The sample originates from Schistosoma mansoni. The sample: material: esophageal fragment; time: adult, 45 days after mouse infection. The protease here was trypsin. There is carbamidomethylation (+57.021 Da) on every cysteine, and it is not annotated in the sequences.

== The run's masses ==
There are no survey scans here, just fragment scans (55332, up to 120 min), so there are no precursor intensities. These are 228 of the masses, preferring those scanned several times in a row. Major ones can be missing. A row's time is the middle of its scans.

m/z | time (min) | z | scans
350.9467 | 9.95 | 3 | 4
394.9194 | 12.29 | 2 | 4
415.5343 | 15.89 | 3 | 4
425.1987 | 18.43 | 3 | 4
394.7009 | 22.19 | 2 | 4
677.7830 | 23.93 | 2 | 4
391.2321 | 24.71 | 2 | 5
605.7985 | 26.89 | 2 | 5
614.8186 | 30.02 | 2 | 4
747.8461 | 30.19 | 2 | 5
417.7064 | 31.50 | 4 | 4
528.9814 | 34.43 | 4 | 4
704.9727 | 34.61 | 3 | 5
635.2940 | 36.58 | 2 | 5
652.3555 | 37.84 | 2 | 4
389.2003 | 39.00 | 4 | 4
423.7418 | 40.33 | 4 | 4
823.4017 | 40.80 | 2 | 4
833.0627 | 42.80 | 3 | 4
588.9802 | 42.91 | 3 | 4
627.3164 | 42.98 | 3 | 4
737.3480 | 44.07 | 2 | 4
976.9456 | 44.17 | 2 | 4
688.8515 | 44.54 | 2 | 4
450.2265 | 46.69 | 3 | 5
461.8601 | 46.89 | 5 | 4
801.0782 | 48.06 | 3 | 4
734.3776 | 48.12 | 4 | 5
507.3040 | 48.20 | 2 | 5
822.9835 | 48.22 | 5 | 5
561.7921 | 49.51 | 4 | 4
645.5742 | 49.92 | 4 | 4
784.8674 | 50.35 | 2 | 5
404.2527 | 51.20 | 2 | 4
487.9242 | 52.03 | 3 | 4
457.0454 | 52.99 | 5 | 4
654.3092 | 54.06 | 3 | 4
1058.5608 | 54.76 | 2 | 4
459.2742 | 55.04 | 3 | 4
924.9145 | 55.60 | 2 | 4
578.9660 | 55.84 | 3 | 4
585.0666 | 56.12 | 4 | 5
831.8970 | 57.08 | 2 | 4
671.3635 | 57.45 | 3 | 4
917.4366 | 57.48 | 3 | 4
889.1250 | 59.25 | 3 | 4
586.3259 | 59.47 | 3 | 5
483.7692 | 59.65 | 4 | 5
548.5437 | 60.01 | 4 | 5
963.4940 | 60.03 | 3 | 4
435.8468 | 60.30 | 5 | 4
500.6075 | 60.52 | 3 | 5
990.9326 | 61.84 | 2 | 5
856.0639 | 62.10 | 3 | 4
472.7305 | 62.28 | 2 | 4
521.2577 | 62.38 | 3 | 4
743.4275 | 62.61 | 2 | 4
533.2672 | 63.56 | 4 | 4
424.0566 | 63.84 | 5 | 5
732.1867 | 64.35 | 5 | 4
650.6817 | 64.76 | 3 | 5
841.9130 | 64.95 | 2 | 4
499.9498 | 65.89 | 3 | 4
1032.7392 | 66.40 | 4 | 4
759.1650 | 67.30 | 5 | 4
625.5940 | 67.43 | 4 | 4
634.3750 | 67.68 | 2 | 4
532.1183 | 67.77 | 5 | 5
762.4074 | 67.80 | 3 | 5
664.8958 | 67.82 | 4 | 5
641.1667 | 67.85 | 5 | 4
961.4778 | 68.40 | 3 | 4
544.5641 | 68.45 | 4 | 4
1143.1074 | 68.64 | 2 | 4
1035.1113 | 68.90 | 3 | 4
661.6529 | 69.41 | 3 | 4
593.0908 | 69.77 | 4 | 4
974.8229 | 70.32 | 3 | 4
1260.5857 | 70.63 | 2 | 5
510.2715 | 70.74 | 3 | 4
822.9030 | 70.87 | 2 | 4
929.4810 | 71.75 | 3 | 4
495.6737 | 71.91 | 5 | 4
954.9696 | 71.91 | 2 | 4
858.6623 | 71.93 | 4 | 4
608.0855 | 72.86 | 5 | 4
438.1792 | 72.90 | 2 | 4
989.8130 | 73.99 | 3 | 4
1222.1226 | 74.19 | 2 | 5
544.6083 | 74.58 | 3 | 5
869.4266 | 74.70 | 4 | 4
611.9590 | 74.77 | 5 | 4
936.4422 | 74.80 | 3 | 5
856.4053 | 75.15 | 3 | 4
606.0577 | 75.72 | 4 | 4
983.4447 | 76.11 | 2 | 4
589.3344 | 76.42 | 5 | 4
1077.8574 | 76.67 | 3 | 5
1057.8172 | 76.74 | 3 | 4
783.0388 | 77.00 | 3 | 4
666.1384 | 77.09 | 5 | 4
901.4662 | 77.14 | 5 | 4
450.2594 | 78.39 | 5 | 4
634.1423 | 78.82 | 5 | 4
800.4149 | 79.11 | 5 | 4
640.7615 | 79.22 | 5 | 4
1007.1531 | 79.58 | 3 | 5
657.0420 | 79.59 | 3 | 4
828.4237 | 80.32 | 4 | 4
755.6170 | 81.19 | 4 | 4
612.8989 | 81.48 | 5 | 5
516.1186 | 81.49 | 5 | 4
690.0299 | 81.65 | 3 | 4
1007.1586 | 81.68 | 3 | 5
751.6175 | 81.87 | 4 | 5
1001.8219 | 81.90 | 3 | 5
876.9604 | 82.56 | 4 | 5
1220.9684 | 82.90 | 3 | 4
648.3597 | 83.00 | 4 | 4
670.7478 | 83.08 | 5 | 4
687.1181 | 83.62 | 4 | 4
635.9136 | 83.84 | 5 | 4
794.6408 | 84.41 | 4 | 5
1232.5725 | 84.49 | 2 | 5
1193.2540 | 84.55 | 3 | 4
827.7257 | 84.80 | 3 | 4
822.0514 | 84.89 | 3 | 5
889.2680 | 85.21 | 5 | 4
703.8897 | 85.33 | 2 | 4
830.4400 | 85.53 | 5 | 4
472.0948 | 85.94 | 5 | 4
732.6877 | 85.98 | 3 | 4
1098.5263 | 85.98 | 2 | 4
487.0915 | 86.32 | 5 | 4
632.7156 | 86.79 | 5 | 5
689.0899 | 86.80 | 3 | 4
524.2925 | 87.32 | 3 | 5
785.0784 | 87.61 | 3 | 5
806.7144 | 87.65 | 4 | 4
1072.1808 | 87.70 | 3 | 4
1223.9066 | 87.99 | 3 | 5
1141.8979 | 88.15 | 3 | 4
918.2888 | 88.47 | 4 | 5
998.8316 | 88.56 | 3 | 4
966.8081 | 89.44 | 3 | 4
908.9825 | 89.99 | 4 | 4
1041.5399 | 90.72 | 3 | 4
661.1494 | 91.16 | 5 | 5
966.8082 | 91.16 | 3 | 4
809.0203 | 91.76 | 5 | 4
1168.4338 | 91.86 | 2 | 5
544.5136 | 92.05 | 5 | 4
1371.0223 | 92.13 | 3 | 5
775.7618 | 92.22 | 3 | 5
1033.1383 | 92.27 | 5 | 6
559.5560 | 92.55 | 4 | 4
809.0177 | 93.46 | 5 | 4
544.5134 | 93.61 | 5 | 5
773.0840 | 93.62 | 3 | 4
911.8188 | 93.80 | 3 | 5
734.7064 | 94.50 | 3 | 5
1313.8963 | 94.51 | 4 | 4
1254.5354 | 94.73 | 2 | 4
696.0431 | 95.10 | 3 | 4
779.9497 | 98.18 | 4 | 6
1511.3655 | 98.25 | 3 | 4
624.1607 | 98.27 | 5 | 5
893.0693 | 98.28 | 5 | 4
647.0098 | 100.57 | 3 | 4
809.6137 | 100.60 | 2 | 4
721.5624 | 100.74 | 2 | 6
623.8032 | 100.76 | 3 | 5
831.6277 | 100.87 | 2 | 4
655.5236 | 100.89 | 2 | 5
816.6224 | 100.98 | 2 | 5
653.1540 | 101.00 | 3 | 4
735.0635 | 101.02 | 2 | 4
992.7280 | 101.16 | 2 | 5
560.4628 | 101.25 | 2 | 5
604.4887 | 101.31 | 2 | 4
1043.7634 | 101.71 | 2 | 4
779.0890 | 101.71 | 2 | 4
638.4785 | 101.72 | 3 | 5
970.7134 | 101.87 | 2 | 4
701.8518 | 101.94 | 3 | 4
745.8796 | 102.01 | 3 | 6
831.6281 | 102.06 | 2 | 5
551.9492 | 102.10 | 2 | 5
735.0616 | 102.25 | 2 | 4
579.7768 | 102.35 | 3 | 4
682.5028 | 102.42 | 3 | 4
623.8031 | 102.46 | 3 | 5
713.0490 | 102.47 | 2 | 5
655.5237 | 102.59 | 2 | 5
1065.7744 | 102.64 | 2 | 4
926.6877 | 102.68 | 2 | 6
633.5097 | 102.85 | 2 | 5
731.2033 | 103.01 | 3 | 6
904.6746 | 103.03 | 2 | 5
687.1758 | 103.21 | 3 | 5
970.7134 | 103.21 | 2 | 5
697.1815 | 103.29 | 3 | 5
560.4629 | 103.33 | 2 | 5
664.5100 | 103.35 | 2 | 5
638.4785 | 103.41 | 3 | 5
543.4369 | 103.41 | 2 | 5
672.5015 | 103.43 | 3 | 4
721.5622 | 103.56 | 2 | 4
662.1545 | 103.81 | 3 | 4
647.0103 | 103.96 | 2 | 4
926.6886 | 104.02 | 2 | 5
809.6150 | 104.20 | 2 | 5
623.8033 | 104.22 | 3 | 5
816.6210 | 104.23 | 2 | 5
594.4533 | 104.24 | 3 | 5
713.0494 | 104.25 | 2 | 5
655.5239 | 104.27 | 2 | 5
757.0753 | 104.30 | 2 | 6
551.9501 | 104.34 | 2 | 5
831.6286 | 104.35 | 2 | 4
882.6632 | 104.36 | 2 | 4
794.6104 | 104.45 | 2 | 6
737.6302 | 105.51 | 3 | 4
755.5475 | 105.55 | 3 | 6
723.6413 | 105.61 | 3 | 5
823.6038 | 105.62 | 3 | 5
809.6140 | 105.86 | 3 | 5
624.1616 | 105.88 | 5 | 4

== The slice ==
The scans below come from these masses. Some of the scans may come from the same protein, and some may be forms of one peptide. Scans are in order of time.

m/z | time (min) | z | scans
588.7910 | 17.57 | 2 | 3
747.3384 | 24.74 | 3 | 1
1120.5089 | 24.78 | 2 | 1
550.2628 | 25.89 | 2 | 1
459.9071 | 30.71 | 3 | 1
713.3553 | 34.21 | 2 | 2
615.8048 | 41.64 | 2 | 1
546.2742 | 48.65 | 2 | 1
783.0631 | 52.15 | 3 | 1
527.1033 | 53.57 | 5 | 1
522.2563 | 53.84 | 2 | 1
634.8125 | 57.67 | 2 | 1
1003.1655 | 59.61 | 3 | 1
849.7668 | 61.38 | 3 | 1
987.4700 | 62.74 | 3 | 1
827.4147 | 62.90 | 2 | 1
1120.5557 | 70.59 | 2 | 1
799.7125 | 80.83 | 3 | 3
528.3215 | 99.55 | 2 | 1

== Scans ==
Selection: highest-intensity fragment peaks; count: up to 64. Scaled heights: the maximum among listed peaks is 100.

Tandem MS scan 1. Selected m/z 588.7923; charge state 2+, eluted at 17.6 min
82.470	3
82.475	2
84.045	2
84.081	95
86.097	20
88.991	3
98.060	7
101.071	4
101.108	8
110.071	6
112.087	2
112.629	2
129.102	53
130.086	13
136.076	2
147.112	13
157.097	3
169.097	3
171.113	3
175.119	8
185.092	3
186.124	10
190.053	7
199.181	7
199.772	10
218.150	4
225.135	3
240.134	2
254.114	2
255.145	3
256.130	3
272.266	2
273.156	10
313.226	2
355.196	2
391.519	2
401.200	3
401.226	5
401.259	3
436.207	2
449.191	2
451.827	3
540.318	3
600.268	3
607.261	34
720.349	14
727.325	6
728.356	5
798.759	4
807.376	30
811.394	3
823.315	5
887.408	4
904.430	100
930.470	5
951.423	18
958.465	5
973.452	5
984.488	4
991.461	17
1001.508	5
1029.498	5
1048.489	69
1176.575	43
Candidate peptides:
1) KGSPSLGTNCR 0.99
Peak identities: y8 = 904.430 | immonium K-NH3 = 84.081 | y10 = 1048.489 | prec = 1176.575 | y5 = 607.261 | y7 = 807.376 | immonium L/I = 86.097 | y9 = 991.461 | y6 = 720.349 | b2 = 186.124 | b3 = 273.156 | a1 = 101.108 | y1 = 175.119 | y9-H2O = 973.452 | y8-NH3 = 887.408 | int. LG = 171.113 | int. SP-CO = 157.097 | b3-NH3 = 256.130 | b2-NH3 = 169.097 | int. SP = 185.092 | b3-H2O = 255.145 | immonium R-NH3 = 112.087 | y3 = 449.191 | int. PSLG = 355.196

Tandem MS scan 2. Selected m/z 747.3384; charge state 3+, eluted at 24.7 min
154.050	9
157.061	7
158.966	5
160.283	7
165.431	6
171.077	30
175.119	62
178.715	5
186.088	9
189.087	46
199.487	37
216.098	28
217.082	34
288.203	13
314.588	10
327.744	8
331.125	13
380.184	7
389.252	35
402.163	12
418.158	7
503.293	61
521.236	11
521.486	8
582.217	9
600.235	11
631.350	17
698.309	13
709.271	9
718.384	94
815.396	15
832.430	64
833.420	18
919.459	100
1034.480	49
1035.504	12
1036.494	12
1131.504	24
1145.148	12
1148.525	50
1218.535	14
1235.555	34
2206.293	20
Candidate peptides:
1) SENANTVSTTSNDSNSQNTIR 0.99
Peak identities: y8 = 919.459 | y6 = 718.384 | y7 = 832.430 | y1 = 175.119 | y4 = 503.293 | y10 = 1148.525 | y9 = 1034.480 | a2 = 189.087 | y3 = 389.252 | y11 = 1235.555 | b2 = 217.082 | int. NT = 216.098 | y10-NH3 = 1131.504 | y5 = 631.350 | y7-NH3 = 815.396 | y11-NH3 = 1218.535 | y2 = 288.203 | b7-H2O = 698.309 | b3 = 331.125 | b4 = 402.163 | b6-NH3 = 600.235 | int. NA = 186.088 | int. TSND = 418.158

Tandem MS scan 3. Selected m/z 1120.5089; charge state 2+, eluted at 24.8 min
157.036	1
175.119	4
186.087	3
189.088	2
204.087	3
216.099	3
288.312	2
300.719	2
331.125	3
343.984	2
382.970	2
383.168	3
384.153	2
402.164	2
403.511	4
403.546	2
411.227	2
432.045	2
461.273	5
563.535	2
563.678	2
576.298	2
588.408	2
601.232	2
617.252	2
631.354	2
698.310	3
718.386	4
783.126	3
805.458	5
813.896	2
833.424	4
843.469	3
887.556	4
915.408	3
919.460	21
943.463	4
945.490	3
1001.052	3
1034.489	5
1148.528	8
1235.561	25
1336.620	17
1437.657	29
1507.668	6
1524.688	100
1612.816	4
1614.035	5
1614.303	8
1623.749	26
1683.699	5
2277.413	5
Same neutral mass as scan 2, in a different charge state and at about the same time. Shared peaks include scan 2's b4, y1, y5, y6, y8, y9, y10 and y11.
Candidate peptides:
1) SENANTVSTTSNDSNSQNTIR 0.99
Peak identities: y14 = 1524.688 | y13 = 1437.657 | y15 = 1623.749 | y11 = 1235.561 | y8 = 919.460 | y12 = 1336.620 | y10 = 1148.528 | y14-NH3 = 1507.668 | y9 = 1034.489 | y1 = 175.119 | y6 = 718.386 | b7-H2O = 698.310 | int. NA = 186.087 | int. NT = 216.099 | b3 = 331.125 | y5 = 631.354 | b6 = 617.252 | b4 = 402.164 | b4-H2O = 384.153 | a2 = 189.088

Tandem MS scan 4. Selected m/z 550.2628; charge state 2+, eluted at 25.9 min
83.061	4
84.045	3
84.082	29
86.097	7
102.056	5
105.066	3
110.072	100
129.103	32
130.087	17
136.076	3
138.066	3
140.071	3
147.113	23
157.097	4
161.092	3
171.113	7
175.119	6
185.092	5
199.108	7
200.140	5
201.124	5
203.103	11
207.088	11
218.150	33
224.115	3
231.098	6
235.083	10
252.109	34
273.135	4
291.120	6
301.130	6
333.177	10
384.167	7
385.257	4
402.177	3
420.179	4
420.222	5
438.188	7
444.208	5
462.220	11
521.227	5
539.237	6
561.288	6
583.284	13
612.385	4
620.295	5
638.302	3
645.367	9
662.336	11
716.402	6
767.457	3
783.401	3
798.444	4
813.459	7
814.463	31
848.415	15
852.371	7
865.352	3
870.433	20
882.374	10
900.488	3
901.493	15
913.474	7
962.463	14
Candidate peptides:
1) HNWTVEDAK 0.99
Peak identities: immonium H = 110.072 | b2 = 252.109 | y2 = 218.150 | y1-H2O = 129.103 | immonium K-NH3 = 84.082 | y1 = 147.113 | y1-NH3 = 130.087 | y7 = 848.415 | y8 = 962.463 | y6 = 662.336 | y4 = 462.220 | y3 = 333.177 | b7 = 882.374 | b2-NH3 = 235.083 | b3 = 438.188 | int. NWT-H2O = 384.167 | y5 = 561.288 | b4 = 539.237 | int. NW = 301.130 | y2-NH3 = 201.124 | b5-H2O = 620.295 | y2-H2O = 200.140 | y4-H2O = 444.208 | b4-H2O = 521.227 | immonium E = 102.056 | b3-H2O = 420.179 | int. NW-CO = 273.135 | immonium E-H2O = 84.045 | b7-NH3 = 865.352 | b5 = 638.302 | a2 = 224.115 | int. NWT = 402.177
Likely also present: TPSPAAQSALR (2+), giving y1 = 175.119 | b2 = 199.108 | y6 = 645.367 | y7 = 716.402 | y8 = 813.459 | y9 = 900.488

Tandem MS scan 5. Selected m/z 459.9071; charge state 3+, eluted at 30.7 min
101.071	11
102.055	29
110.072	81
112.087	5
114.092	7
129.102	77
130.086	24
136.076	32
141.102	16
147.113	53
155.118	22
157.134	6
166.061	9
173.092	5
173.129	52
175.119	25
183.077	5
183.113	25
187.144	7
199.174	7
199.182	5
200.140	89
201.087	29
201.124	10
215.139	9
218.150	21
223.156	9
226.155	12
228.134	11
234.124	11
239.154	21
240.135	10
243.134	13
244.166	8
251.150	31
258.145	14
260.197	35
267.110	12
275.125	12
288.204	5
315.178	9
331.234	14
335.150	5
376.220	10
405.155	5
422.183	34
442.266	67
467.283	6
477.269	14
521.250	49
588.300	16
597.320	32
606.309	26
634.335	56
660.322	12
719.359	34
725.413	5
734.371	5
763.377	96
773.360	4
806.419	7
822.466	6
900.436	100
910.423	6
Candidate peptides:
1) NILHHEIVSCR 0.99
Peak identities: y7 = 900.436 | y6 = 763.377 | a2 = 200.140 | immonium H = 110.072 | y5 = 634.335 | y4 = 521.250 | y3 = 422.183 | immonium E = 102.055 | y1 = 175.119 | b2 = 228.134 | y2 = 335.150 | y3-NH3 = 405.155 | immonium R-NH3 = 112.087

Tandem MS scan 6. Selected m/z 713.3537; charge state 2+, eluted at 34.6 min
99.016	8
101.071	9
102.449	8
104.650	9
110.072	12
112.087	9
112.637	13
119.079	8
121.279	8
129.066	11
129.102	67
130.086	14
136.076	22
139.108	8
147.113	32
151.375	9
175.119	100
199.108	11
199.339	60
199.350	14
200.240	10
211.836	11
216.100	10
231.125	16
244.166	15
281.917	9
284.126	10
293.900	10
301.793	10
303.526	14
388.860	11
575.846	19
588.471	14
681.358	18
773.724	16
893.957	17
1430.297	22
Candidate peptides: not identified

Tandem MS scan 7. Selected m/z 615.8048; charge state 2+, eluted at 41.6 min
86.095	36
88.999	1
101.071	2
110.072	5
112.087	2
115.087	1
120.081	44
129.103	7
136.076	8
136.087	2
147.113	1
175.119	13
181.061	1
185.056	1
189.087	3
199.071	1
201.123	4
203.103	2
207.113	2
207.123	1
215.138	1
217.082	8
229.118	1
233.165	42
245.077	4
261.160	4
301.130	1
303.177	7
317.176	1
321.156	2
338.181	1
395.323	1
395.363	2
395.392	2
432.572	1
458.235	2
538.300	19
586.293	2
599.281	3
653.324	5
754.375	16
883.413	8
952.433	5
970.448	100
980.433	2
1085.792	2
Candidate peptides:
1) FISETDSIYR 0.99
Peak identities: y8 = 970.448 | immonium F = 120.081 | a2 = 233.165 | immonium L/I = 86.095 | y4 = 538.300 | y6 = 754.375 | y1 = 175.119 | immonium Y = 136.076 | y7 = 883.413 | int. SE = 217.082 | y5 = 653.324 | y8-H2O = 952.433 | b2 = 261.160 | int. IS = 201.123 | int. SE-CO = 189.087 | y2-NH3 = 321.156 | immonium R-NH3 = 112.087 | y2 = 338.181 | int. SE-H2O = 199.071

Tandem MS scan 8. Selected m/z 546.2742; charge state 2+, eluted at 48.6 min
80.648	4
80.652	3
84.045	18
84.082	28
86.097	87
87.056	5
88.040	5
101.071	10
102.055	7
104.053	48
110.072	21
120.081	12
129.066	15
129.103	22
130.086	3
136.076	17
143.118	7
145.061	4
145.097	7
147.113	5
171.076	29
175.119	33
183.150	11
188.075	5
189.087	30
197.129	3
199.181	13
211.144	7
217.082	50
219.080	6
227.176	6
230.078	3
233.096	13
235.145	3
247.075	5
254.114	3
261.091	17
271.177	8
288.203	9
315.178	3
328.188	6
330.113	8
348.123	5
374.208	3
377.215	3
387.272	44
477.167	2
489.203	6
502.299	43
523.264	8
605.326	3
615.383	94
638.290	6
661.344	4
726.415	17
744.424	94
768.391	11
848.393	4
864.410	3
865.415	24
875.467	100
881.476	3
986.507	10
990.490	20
Candidate peptides:
1) TDMELDVIR 0.99
Peak identities: y7 = 875.467 | y5 = 615.383 | y6 = 744.424 | immonium L/I = 86.097 | b2 = 217.082 | immonium M = 104.053 | y3 = 387.272 | y4 = 502.299 | y1 = 175.119 | a2 = 189.087 | y8 = 990.490 | immonium E-H2O = 84.045 | y6-H2O = 726.415 | int. ME = 261.091 | int. ME-CO = 233.096 | y2 = 288.203 | y2-NH3 = 271.177 | b3-H2O = 330.113 | immonium E = 102.055 | int. DM-CO = 219.080 | int. DMEL = 489.203 | int. LDV = 328.188 | b3 = 348.123 | int. DM = 247.075 | immonium D = 88.040 | b4 = 477.167

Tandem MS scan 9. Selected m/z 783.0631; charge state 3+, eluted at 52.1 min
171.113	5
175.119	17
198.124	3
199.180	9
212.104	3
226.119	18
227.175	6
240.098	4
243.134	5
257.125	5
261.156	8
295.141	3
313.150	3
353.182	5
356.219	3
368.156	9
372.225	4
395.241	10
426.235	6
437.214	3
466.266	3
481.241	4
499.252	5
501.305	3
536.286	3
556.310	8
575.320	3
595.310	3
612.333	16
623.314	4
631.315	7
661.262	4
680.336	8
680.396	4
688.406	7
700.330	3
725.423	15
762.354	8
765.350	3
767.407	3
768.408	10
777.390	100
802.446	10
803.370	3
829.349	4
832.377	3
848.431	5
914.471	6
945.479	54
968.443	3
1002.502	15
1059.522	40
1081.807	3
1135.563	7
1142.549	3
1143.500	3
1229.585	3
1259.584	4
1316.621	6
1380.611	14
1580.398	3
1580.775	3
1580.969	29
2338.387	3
Candidate peptides:
1) QLVAGFSSYMKPPNFGEYRR 0.40
Peak identities: y1 = 175.119 | y5 = 680.336 | y9 = 1135.563 | y4 = 623.314 | y16^2+ = 968.443

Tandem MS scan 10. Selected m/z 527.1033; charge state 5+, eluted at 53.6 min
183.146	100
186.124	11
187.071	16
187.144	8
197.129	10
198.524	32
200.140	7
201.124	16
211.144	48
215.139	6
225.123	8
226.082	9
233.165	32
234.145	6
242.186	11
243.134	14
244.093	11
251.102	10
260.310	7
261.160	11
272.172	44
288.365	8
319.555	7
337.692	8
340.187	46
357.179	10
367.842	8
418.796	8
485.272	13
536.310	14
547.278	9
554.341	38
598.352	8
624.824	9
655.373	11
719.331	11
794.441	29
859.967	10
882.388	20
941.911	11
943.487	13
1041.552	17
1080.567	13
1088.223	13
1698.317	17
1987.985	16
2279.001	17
Candidate peptides:
1) LKNELGEASVPLELTVLDRPGKPR 0.40
Peak identities: y2 = 272.172 | y5 = 554.341 | b10 = 1041.552 | b4 = 485.272 | b2 = 242.186 | b6 = 655.373 | b5 = 598.352

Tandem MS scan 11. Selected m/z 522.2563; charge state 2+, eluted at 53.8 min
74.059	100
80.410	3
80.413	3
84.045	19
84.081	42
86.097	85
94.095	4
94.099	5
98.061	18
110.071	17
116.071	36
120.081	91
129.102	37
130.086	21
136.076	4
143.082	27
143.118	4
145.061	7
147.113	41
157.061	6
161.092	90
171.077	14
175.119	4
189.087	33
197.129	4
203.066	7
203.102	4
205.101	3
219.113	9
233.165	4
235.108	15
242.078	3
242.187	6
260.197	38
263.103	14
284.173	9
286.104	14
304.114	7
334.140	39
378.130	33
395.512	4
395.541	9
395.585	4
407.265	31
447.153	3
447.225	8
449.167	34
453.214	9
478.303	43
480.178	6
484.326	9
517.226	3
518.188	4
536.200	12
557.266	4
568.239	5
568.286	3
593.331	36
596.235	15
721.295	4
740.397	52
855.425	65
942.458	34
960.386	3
Candidate peptides:
1) TSDFDAFLK 0.99
Peak identities: a1 = 74.059 | immonium F = 120.081 | a2 = 161.092 | immonium L/I = 86.097 | y7 = 855.425 | y6 = 740.397 | y4 = 478.303 | immonium K-NH3 = 84.081 | y1 = 147.113 | int. FDA = 334.140 | y2 = 260.197 | y1-H2O = 129.102 | y5 = 593.331 | int. DFDA = 449.167 | y8 = 942.458 | b2 = 189.087 | int. DFD = 378.130 | y3 = 407.265 | y1-NH3 = 130.086 | int. DF-CO = 235.108 | b3-H2O = 286.104 | b2-H2O = 171.077 | int. DF = 263.103 | int. AF = 219.113 | int. DAFL = 447.225 | int. SD = 203.066 | b3 = 304.114 | y2-H2O = 242.187

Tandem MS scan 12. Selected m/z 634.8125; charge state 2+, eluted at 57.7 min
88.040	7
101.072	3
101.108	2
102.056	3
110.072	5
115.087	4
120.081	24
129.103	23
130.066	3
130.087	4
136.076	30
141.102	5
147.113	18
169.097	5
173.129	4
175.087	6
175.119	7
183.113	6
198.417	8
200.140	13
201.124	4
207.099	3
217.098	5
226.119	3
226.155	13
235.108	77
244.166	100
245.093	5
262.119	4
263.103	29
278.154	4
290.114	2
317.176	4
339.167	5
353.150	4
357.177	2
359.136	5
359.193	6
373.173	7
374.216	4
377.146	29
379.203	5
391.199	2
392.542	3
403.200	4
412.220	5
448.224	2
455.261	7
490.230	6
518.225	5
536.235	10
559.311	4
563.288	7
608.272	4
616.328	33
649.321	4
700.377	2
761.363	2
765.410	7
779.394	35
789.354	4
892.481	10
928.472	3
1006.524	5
Candidate peptides:
1) DFNLYGSIDPK 0.99
Peak identities: y2 = 244.166 | a2 = 235.108 | y7 = 779.394 | y6 = 616.328 | immonium Y = 136.076 | b3 = 377.146 | b2 = 263.103 | immonium F = 120.081 | y1-H2O = 129.103 | y1 = 147.113 | y2-H2O = 226.155 | y8 = 892.481 | a1 = 88.040 | int. GSID = 373.173 | y3 = 359.193 | int. SI-H2O = 183.113 | b4 = 490.230 | y9 = 1006.524 | b2-H2O = 245.093 | b3-H2O = 359.136 | y1-NH3 = 130.087 | int. SI = 201.124 | int. FN = 262.119 | y5 = 559.311 | int. SI-CO = 173.129 | immonium K = 101.108 | int. NLY = 391.199

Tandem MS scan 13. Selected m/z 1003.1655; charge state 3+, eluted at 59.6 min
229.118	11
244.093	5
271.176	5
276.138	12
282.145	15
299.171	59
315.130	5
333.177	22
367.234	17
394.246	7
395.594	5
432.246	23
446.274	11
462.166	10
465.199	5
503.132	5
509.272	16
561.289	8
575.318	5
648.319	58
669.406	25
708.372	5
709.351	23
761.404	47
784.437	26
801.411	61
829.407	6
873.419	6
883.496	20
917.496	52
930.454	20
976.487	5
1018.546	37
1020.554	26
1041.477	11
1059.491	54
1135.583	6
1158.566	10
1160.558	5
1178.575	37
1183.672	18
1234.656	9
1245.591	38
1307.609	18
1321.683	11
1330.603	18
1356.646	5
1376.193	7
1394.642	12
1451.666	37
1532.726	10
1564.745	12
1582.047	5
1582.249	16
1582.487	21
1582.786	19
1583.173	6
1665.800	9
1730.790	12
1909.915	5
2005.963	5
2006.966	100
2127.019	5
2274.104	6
Candidate peptides:
1) QGLIDQAM[Oxidation]KPPFTLGSECTGVISEVGEK 0.70
Peak identities: y19 = 2006.966 | b3 = 299.171 | y6 = 648.319 | y9 = 917.496 | y7 = 761.404 | y14 = 1451.666 | y11 = 1178.575 | y10 = 1018.546 | y4 = 432.246 | b7-NH3 = 709.351 | y3 = 333.177 | y12 = 1307.609 | b5-H2O = 509.272 | b3-NH3 = 282.145 | y15 = 1564.745 | y13 = 1394.642 | int. M[Oxidation]K = 276.138 | int. ID = 229.118 | int. DQAM[Oxidation] = 462.166 | y16 = 1665.800 | y5 = 561.289 | b4-H2O = 394.246 | b8 = 873.419 | int. DQ = 244.093 | int. DQA = 315.130 | b7-H2O = 708.372 | a3 = 271.176 | y18 = 1909.915 | y11-H2O = 1160.558

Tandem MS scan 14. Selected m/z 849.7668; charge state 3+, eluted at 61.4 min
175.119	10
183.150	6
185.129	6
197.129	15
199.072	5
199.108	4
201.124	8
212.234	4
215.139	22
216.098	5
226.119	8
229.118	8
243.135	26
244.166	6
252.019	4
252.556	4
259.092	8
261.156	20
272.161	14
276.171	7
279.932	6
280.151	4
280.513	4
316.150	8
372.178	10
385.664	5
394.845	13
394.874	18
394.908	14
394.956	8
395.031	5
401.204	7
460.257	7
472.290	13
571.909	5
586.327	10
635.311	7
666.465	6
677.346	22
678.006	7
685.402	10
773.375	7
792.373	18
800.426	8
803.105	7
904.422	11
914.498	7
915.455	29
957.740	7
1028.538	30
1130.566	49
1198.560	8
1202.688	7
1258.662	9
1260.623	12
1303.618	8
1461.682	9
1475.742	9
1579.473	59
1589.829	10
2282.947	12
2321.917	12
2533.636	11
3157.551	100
Candidate peptides:
1) SALEELSLDPSFKPLQN[Deamidated]STVENK 0.90
Peak identities: y10 = 1130.566 | y6 = 677.346 | y2 = 261.156 | y7 = 792.373 | b3 = 272.161 | y14 = 1589.829 | y13-NH3 = 1475.742 | y11 = 1258.662 | b4 = 401.204 | a3 = 244.166

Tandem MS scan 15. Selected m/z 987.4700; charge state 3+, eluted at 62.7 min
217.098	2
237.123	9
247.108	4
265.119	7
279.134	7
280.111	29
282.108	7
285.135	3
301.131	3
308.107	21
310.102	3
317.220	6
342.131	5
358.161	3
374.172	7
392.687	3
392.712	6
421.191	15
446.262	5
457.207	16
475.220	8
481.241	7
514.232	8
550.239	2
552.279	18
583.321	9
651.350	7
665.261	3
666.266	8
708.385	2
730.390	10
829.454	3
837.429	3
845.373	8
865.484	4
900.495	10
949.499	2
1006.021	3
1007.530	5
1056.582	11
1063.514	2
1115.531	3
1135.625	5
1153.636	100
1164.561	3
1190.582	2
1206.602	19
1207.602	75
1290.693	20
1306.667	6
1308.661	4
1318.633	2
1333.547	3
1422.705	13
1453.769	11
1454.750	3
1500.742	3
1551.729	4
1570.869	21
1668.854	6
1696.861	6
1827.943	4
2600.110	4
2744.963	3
Candidate peptides:
1) [Gln->pyro-Glu]-QVYTGTDSDNGLCLYHPGVAVFHEGLK 0.99
Peak identities: y11 = 1153.636 | y12 = 1290.693 | b4-H2O = 457.207 | y13 = 1453.769 | y10 = 1056.582 | y8 = 900.495 | y6 = 730.390 | y5 = 583.321 | b4 = 475.220 | b5-H2O = 514.232 | b3 = 374.172 | y3 = 317.220 | y11-H2O = 1135.625 | y4 = 446.262 | y18^2+ = 1006.021 | y7 = 829.454 | y21^2+ = 1164.561

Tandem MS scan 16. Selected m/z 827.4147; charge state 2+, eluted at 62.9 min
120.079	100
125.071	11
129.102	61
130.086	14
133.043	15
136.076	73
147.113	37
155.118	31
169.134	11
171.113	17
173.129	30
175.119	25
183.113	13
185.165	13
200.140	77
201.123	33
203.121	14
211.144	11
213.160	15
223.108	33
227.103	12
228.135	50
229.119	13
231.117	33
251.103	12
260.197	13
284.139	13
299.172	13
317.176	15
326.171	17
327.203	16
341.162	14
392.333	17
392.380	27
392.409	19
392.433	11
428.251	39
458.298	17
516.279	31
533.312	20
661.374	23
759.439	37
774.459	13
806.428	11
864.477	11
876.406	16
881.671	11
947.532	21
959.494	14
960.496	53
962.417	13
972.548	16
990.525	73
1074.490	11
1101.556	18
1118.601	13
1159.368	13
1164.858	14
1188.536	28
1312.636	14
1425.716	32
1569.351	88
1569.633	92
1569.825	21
Candidate peptides:
1) IGSDYQSEIQCLLK 0.99
Peak identities: immonium Y = 136.076 | y8 = 990.525 | y1-H2O = 129.102 | y1 = 147.113 | y4-NH3 = 516.279 | y5 = 661.374 | y4 = 533.312 | y9-NH3 = 1101.556 | b2 = 171.113 | immonium C(cam) = 133.043 | y1-NH3 = 130.086 | y9 = 1118.601 | y2 = 260.197 | y6 = 774.459

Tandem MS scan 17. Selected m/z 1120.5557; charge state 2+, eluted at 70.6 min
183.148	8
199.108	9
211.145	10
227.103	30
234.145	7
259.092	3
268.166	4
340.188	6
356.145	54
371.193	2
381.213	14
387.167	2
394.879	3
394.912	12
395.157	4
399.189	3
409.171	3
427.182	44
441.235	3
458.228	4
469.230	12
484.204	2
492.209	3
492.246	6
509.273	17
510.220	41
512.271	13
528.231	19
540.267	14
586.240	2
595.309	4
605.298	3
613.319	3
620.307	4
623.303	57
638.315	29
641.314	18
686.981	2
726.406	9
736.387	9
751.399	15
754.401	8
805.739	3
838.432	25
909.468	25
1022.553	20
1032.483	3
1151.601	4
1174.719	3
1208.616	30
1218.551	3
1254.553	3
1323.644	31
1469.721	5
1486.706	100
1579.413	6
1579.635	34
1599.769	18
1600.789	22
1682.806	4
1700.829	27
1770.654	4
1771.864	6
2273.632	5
Candidate peptides:
1) IPEEATIYDGELASLEQFSK 0.99
Peak identities: y13 = 1486.706 | b6-H2O = 623.303 | int. PEE = 356.145 | int. PEEA = 427.182 | y12 = 1323.644 | int. PE = 227.103 | y11 = 1208.616 | y5 = 638.315 | y15 = 1700.829 | y8 = 909.468 | y7 = 838.432 | y9 = 1022.553 | int. PEEAT = 528.231 | b6 = 641.314 | y4 = 509.273 | y6 = 751.399 | y3 = 381.213 | b5 = 540.267 | a5 = 512.271 | b4 = 469.230 | b2 = 211.145 | b7-H2O = 736.387 | int. PE-CO = 199.108 | a7 = 726.406 | b7 = 754.401 | a2 = 183.148 | y2 = 234.145 | y4-NH3 = 492.246 | b3 = 340.188 | y16 = 1771.864 | y10 = 1151.601 | y5-H2O = 620.307 | int. SLEQ = 458.228 | a6 = 613.319 | b9 = 1032.483 | b11 = 1218.551 | a4 = 441.235 | int. EE = 259.092 | int. EQFS = 492.209 | int. LEQ = 371.193

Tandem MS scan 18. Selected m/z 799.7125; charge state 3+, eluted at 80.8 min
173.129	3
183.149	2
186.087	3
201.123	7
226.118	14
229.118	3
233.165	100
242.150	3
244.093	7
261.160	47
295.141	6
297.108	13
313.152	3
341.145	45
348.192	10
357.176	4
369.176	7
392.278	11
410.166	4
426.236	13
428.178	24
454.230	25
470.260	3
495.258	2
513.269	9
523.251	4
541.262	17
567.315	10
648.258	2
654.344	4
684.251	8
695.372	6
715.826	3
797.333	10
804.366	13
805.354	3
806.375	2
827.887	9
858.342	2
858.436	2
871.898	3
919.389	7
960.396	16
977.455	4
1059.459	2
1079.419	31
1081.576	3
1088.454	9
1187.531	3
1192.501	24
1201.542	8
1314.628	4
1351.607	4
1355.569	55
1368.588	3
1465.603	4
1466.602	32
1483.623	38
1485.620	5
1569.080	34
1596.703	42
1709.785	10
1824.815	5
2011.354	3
Candidate peptides:
1) FLSPQDIIQYLCDRHDVYD 0.99
Peak identities: a2 = 233.165 | y10 = 1355.569 | b2 = 261.160 | int. PQD = 341.145 | y12 = 1596.703 | y11 = 1483.623 | y11-NH3 = 1466.602 | y8 = 1079.419 | int. PQDI = 454.230 | int. SPQD = 428.178 | y9 = 1192.501 | int. PQ = 226.118 | int. LSPQ = 426.236 | y6 = 804.366 | y2 = 297.108 | y13 = 1709.785 | int. PQDII = 567.315 | b3 = 348.192 | y7 = 919.389 | int. LS = 201.123 | int. QD = 244.093 | int. PQDIIQ = 695.372 | int. SPQ-H2O = 295.141 | y14 = 1824.815 | int. QDI = 357.176 | y11-H2O = 1465.603 | int. IQ = 242.150 | int. DI = 229.118 | int. QDII = 470.260 | int. SPQ = 313.152 | int. LS-CO = 173.129 | y5 = 648.258

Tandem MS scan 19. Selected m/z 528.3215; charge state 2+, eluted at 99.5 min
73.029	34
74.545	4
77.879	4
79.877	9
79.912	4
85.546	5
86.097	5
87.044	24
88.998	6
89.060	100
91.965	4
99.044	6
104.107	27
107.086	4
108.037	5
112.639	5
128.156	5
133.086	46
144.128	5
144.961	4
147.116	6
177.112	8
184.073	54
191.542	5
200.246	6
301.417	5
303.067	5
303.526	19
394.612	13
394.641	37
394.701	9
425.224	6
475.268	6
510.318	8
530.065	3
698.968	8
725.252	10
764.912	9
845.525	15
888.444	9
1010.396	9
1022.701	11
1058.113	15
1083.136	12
Candidate peptides: unknown

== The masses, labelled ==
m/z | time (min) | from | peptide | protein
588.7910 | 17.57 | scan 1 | KGSPSLGTNCR | Cysteine and histidine-rich domain (Chord)-containing, zinc binding protein, putative (G4LYA2)
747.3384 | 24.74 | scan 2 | SENANTVSTTSNDSNSQNTIR | Programmed cell death protein 4 (G4M0A0)
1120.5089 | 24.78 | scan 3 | SENANTVSTTSNDSNSQNTIR | Programmed cell death protein 4 (G4M0A0)
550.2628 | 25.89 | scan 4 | HNWTVEDAK | Cysteine and histidine-rich domain (Chord)-containing, zinc binding protein, putative (G4LYA2)
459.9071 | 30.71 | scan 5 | NILHHEIVSCR | Xaa-Pro dipeptidase (A0A3Q0KJ07)
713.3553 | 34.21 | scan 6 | unknown | -
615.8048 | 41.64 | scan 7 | FISETDSIYR | Programmed cell death protein 4 (G4M0A0)
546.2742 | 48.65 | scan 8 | TDMELDVIR | Xaa-Pro dipeptidase (A0A3Q0KJ07)
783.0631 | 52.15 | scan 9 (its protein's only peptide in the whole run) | QLVAGFSSYMKPPNFGEYRR (only a guess) | Ras-GEF domain-containing protein (A0A3Q0KQN9), if the peptide is right (rests on one peptide)
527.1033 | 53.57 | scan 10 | LKNELGEASVPLELTVLDRPGKPR (only a guess) | -
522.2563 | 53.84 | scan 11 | TSDFDAFLK | Cysteine and histidine-rich domain (Chord)-containing, zinc binding protein, putative (G4LYA2)
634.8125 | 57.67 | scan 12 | DFNLYGSIDPK | Cysteine and histidine-rich domain (Chord)-containing, zinc binding protein, putative (G4LYA2)
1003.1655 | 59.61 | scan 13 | QGLIDQAM[Oxidation]KPPFTLGSECTGVISEVGEK (uncertain) | -
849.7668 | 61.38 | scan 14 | SALEELSLDPSFKPLQN[Deamidated]STVENK | Cysteine and histidine-rich domain (Chord)-containing, zinc binding protein, putative (G4LYA2)
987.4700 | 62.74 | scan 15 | [Gln->pyro-Glu]-QVYTGTDSDNGLCLYHPGVAVFHEGLK | Cysteine and histidine-rich domain (Chord)-containing, zinc binding protein, putative (G4LYA2)
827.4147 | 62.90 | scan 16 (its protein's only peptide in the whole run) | IGSDYQSEIQCLLK | Metastasis-associated protein MTA3 (A0A5K4F8F6) (rests on one peptide)
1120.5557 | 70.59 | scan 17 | IPEEATIYDGELASLEQFSK | Xaa-Pro dipeptidase (A0A3Q0KJ07)
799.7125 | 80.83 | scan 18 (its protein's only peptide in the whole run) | FLSPQDIIQYLCDRHDVYD | Acyl carrier protein (A0AA82N8I4) (rests on one peptide)
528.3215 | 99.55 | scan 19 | unknown | -

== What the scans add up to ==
- Scans 1, 4, 11, 12, 14 and 15: 6 peptides of Cysteine and histidine-rich domain (Chord)-containing, zinc binding protein, putative (G4LYA2). These scans cover residues 122-155, 161-187, 196-204, 213-221 and 285-295 of its 343 residues.
- Scans 2, 3 and 7: 2 peptides of Programmed cell death protein 4 (G4M0A0). These scans cover residues 292-312 and 518-527 of its 534 residues.
- Scans 5, 8 and 17: 3 peptides of Xaa-Pro dipeptidase (A0A3Q0KJ07). These scans cover residues 113-132, 187-197 and 201-209 of its 503 residues.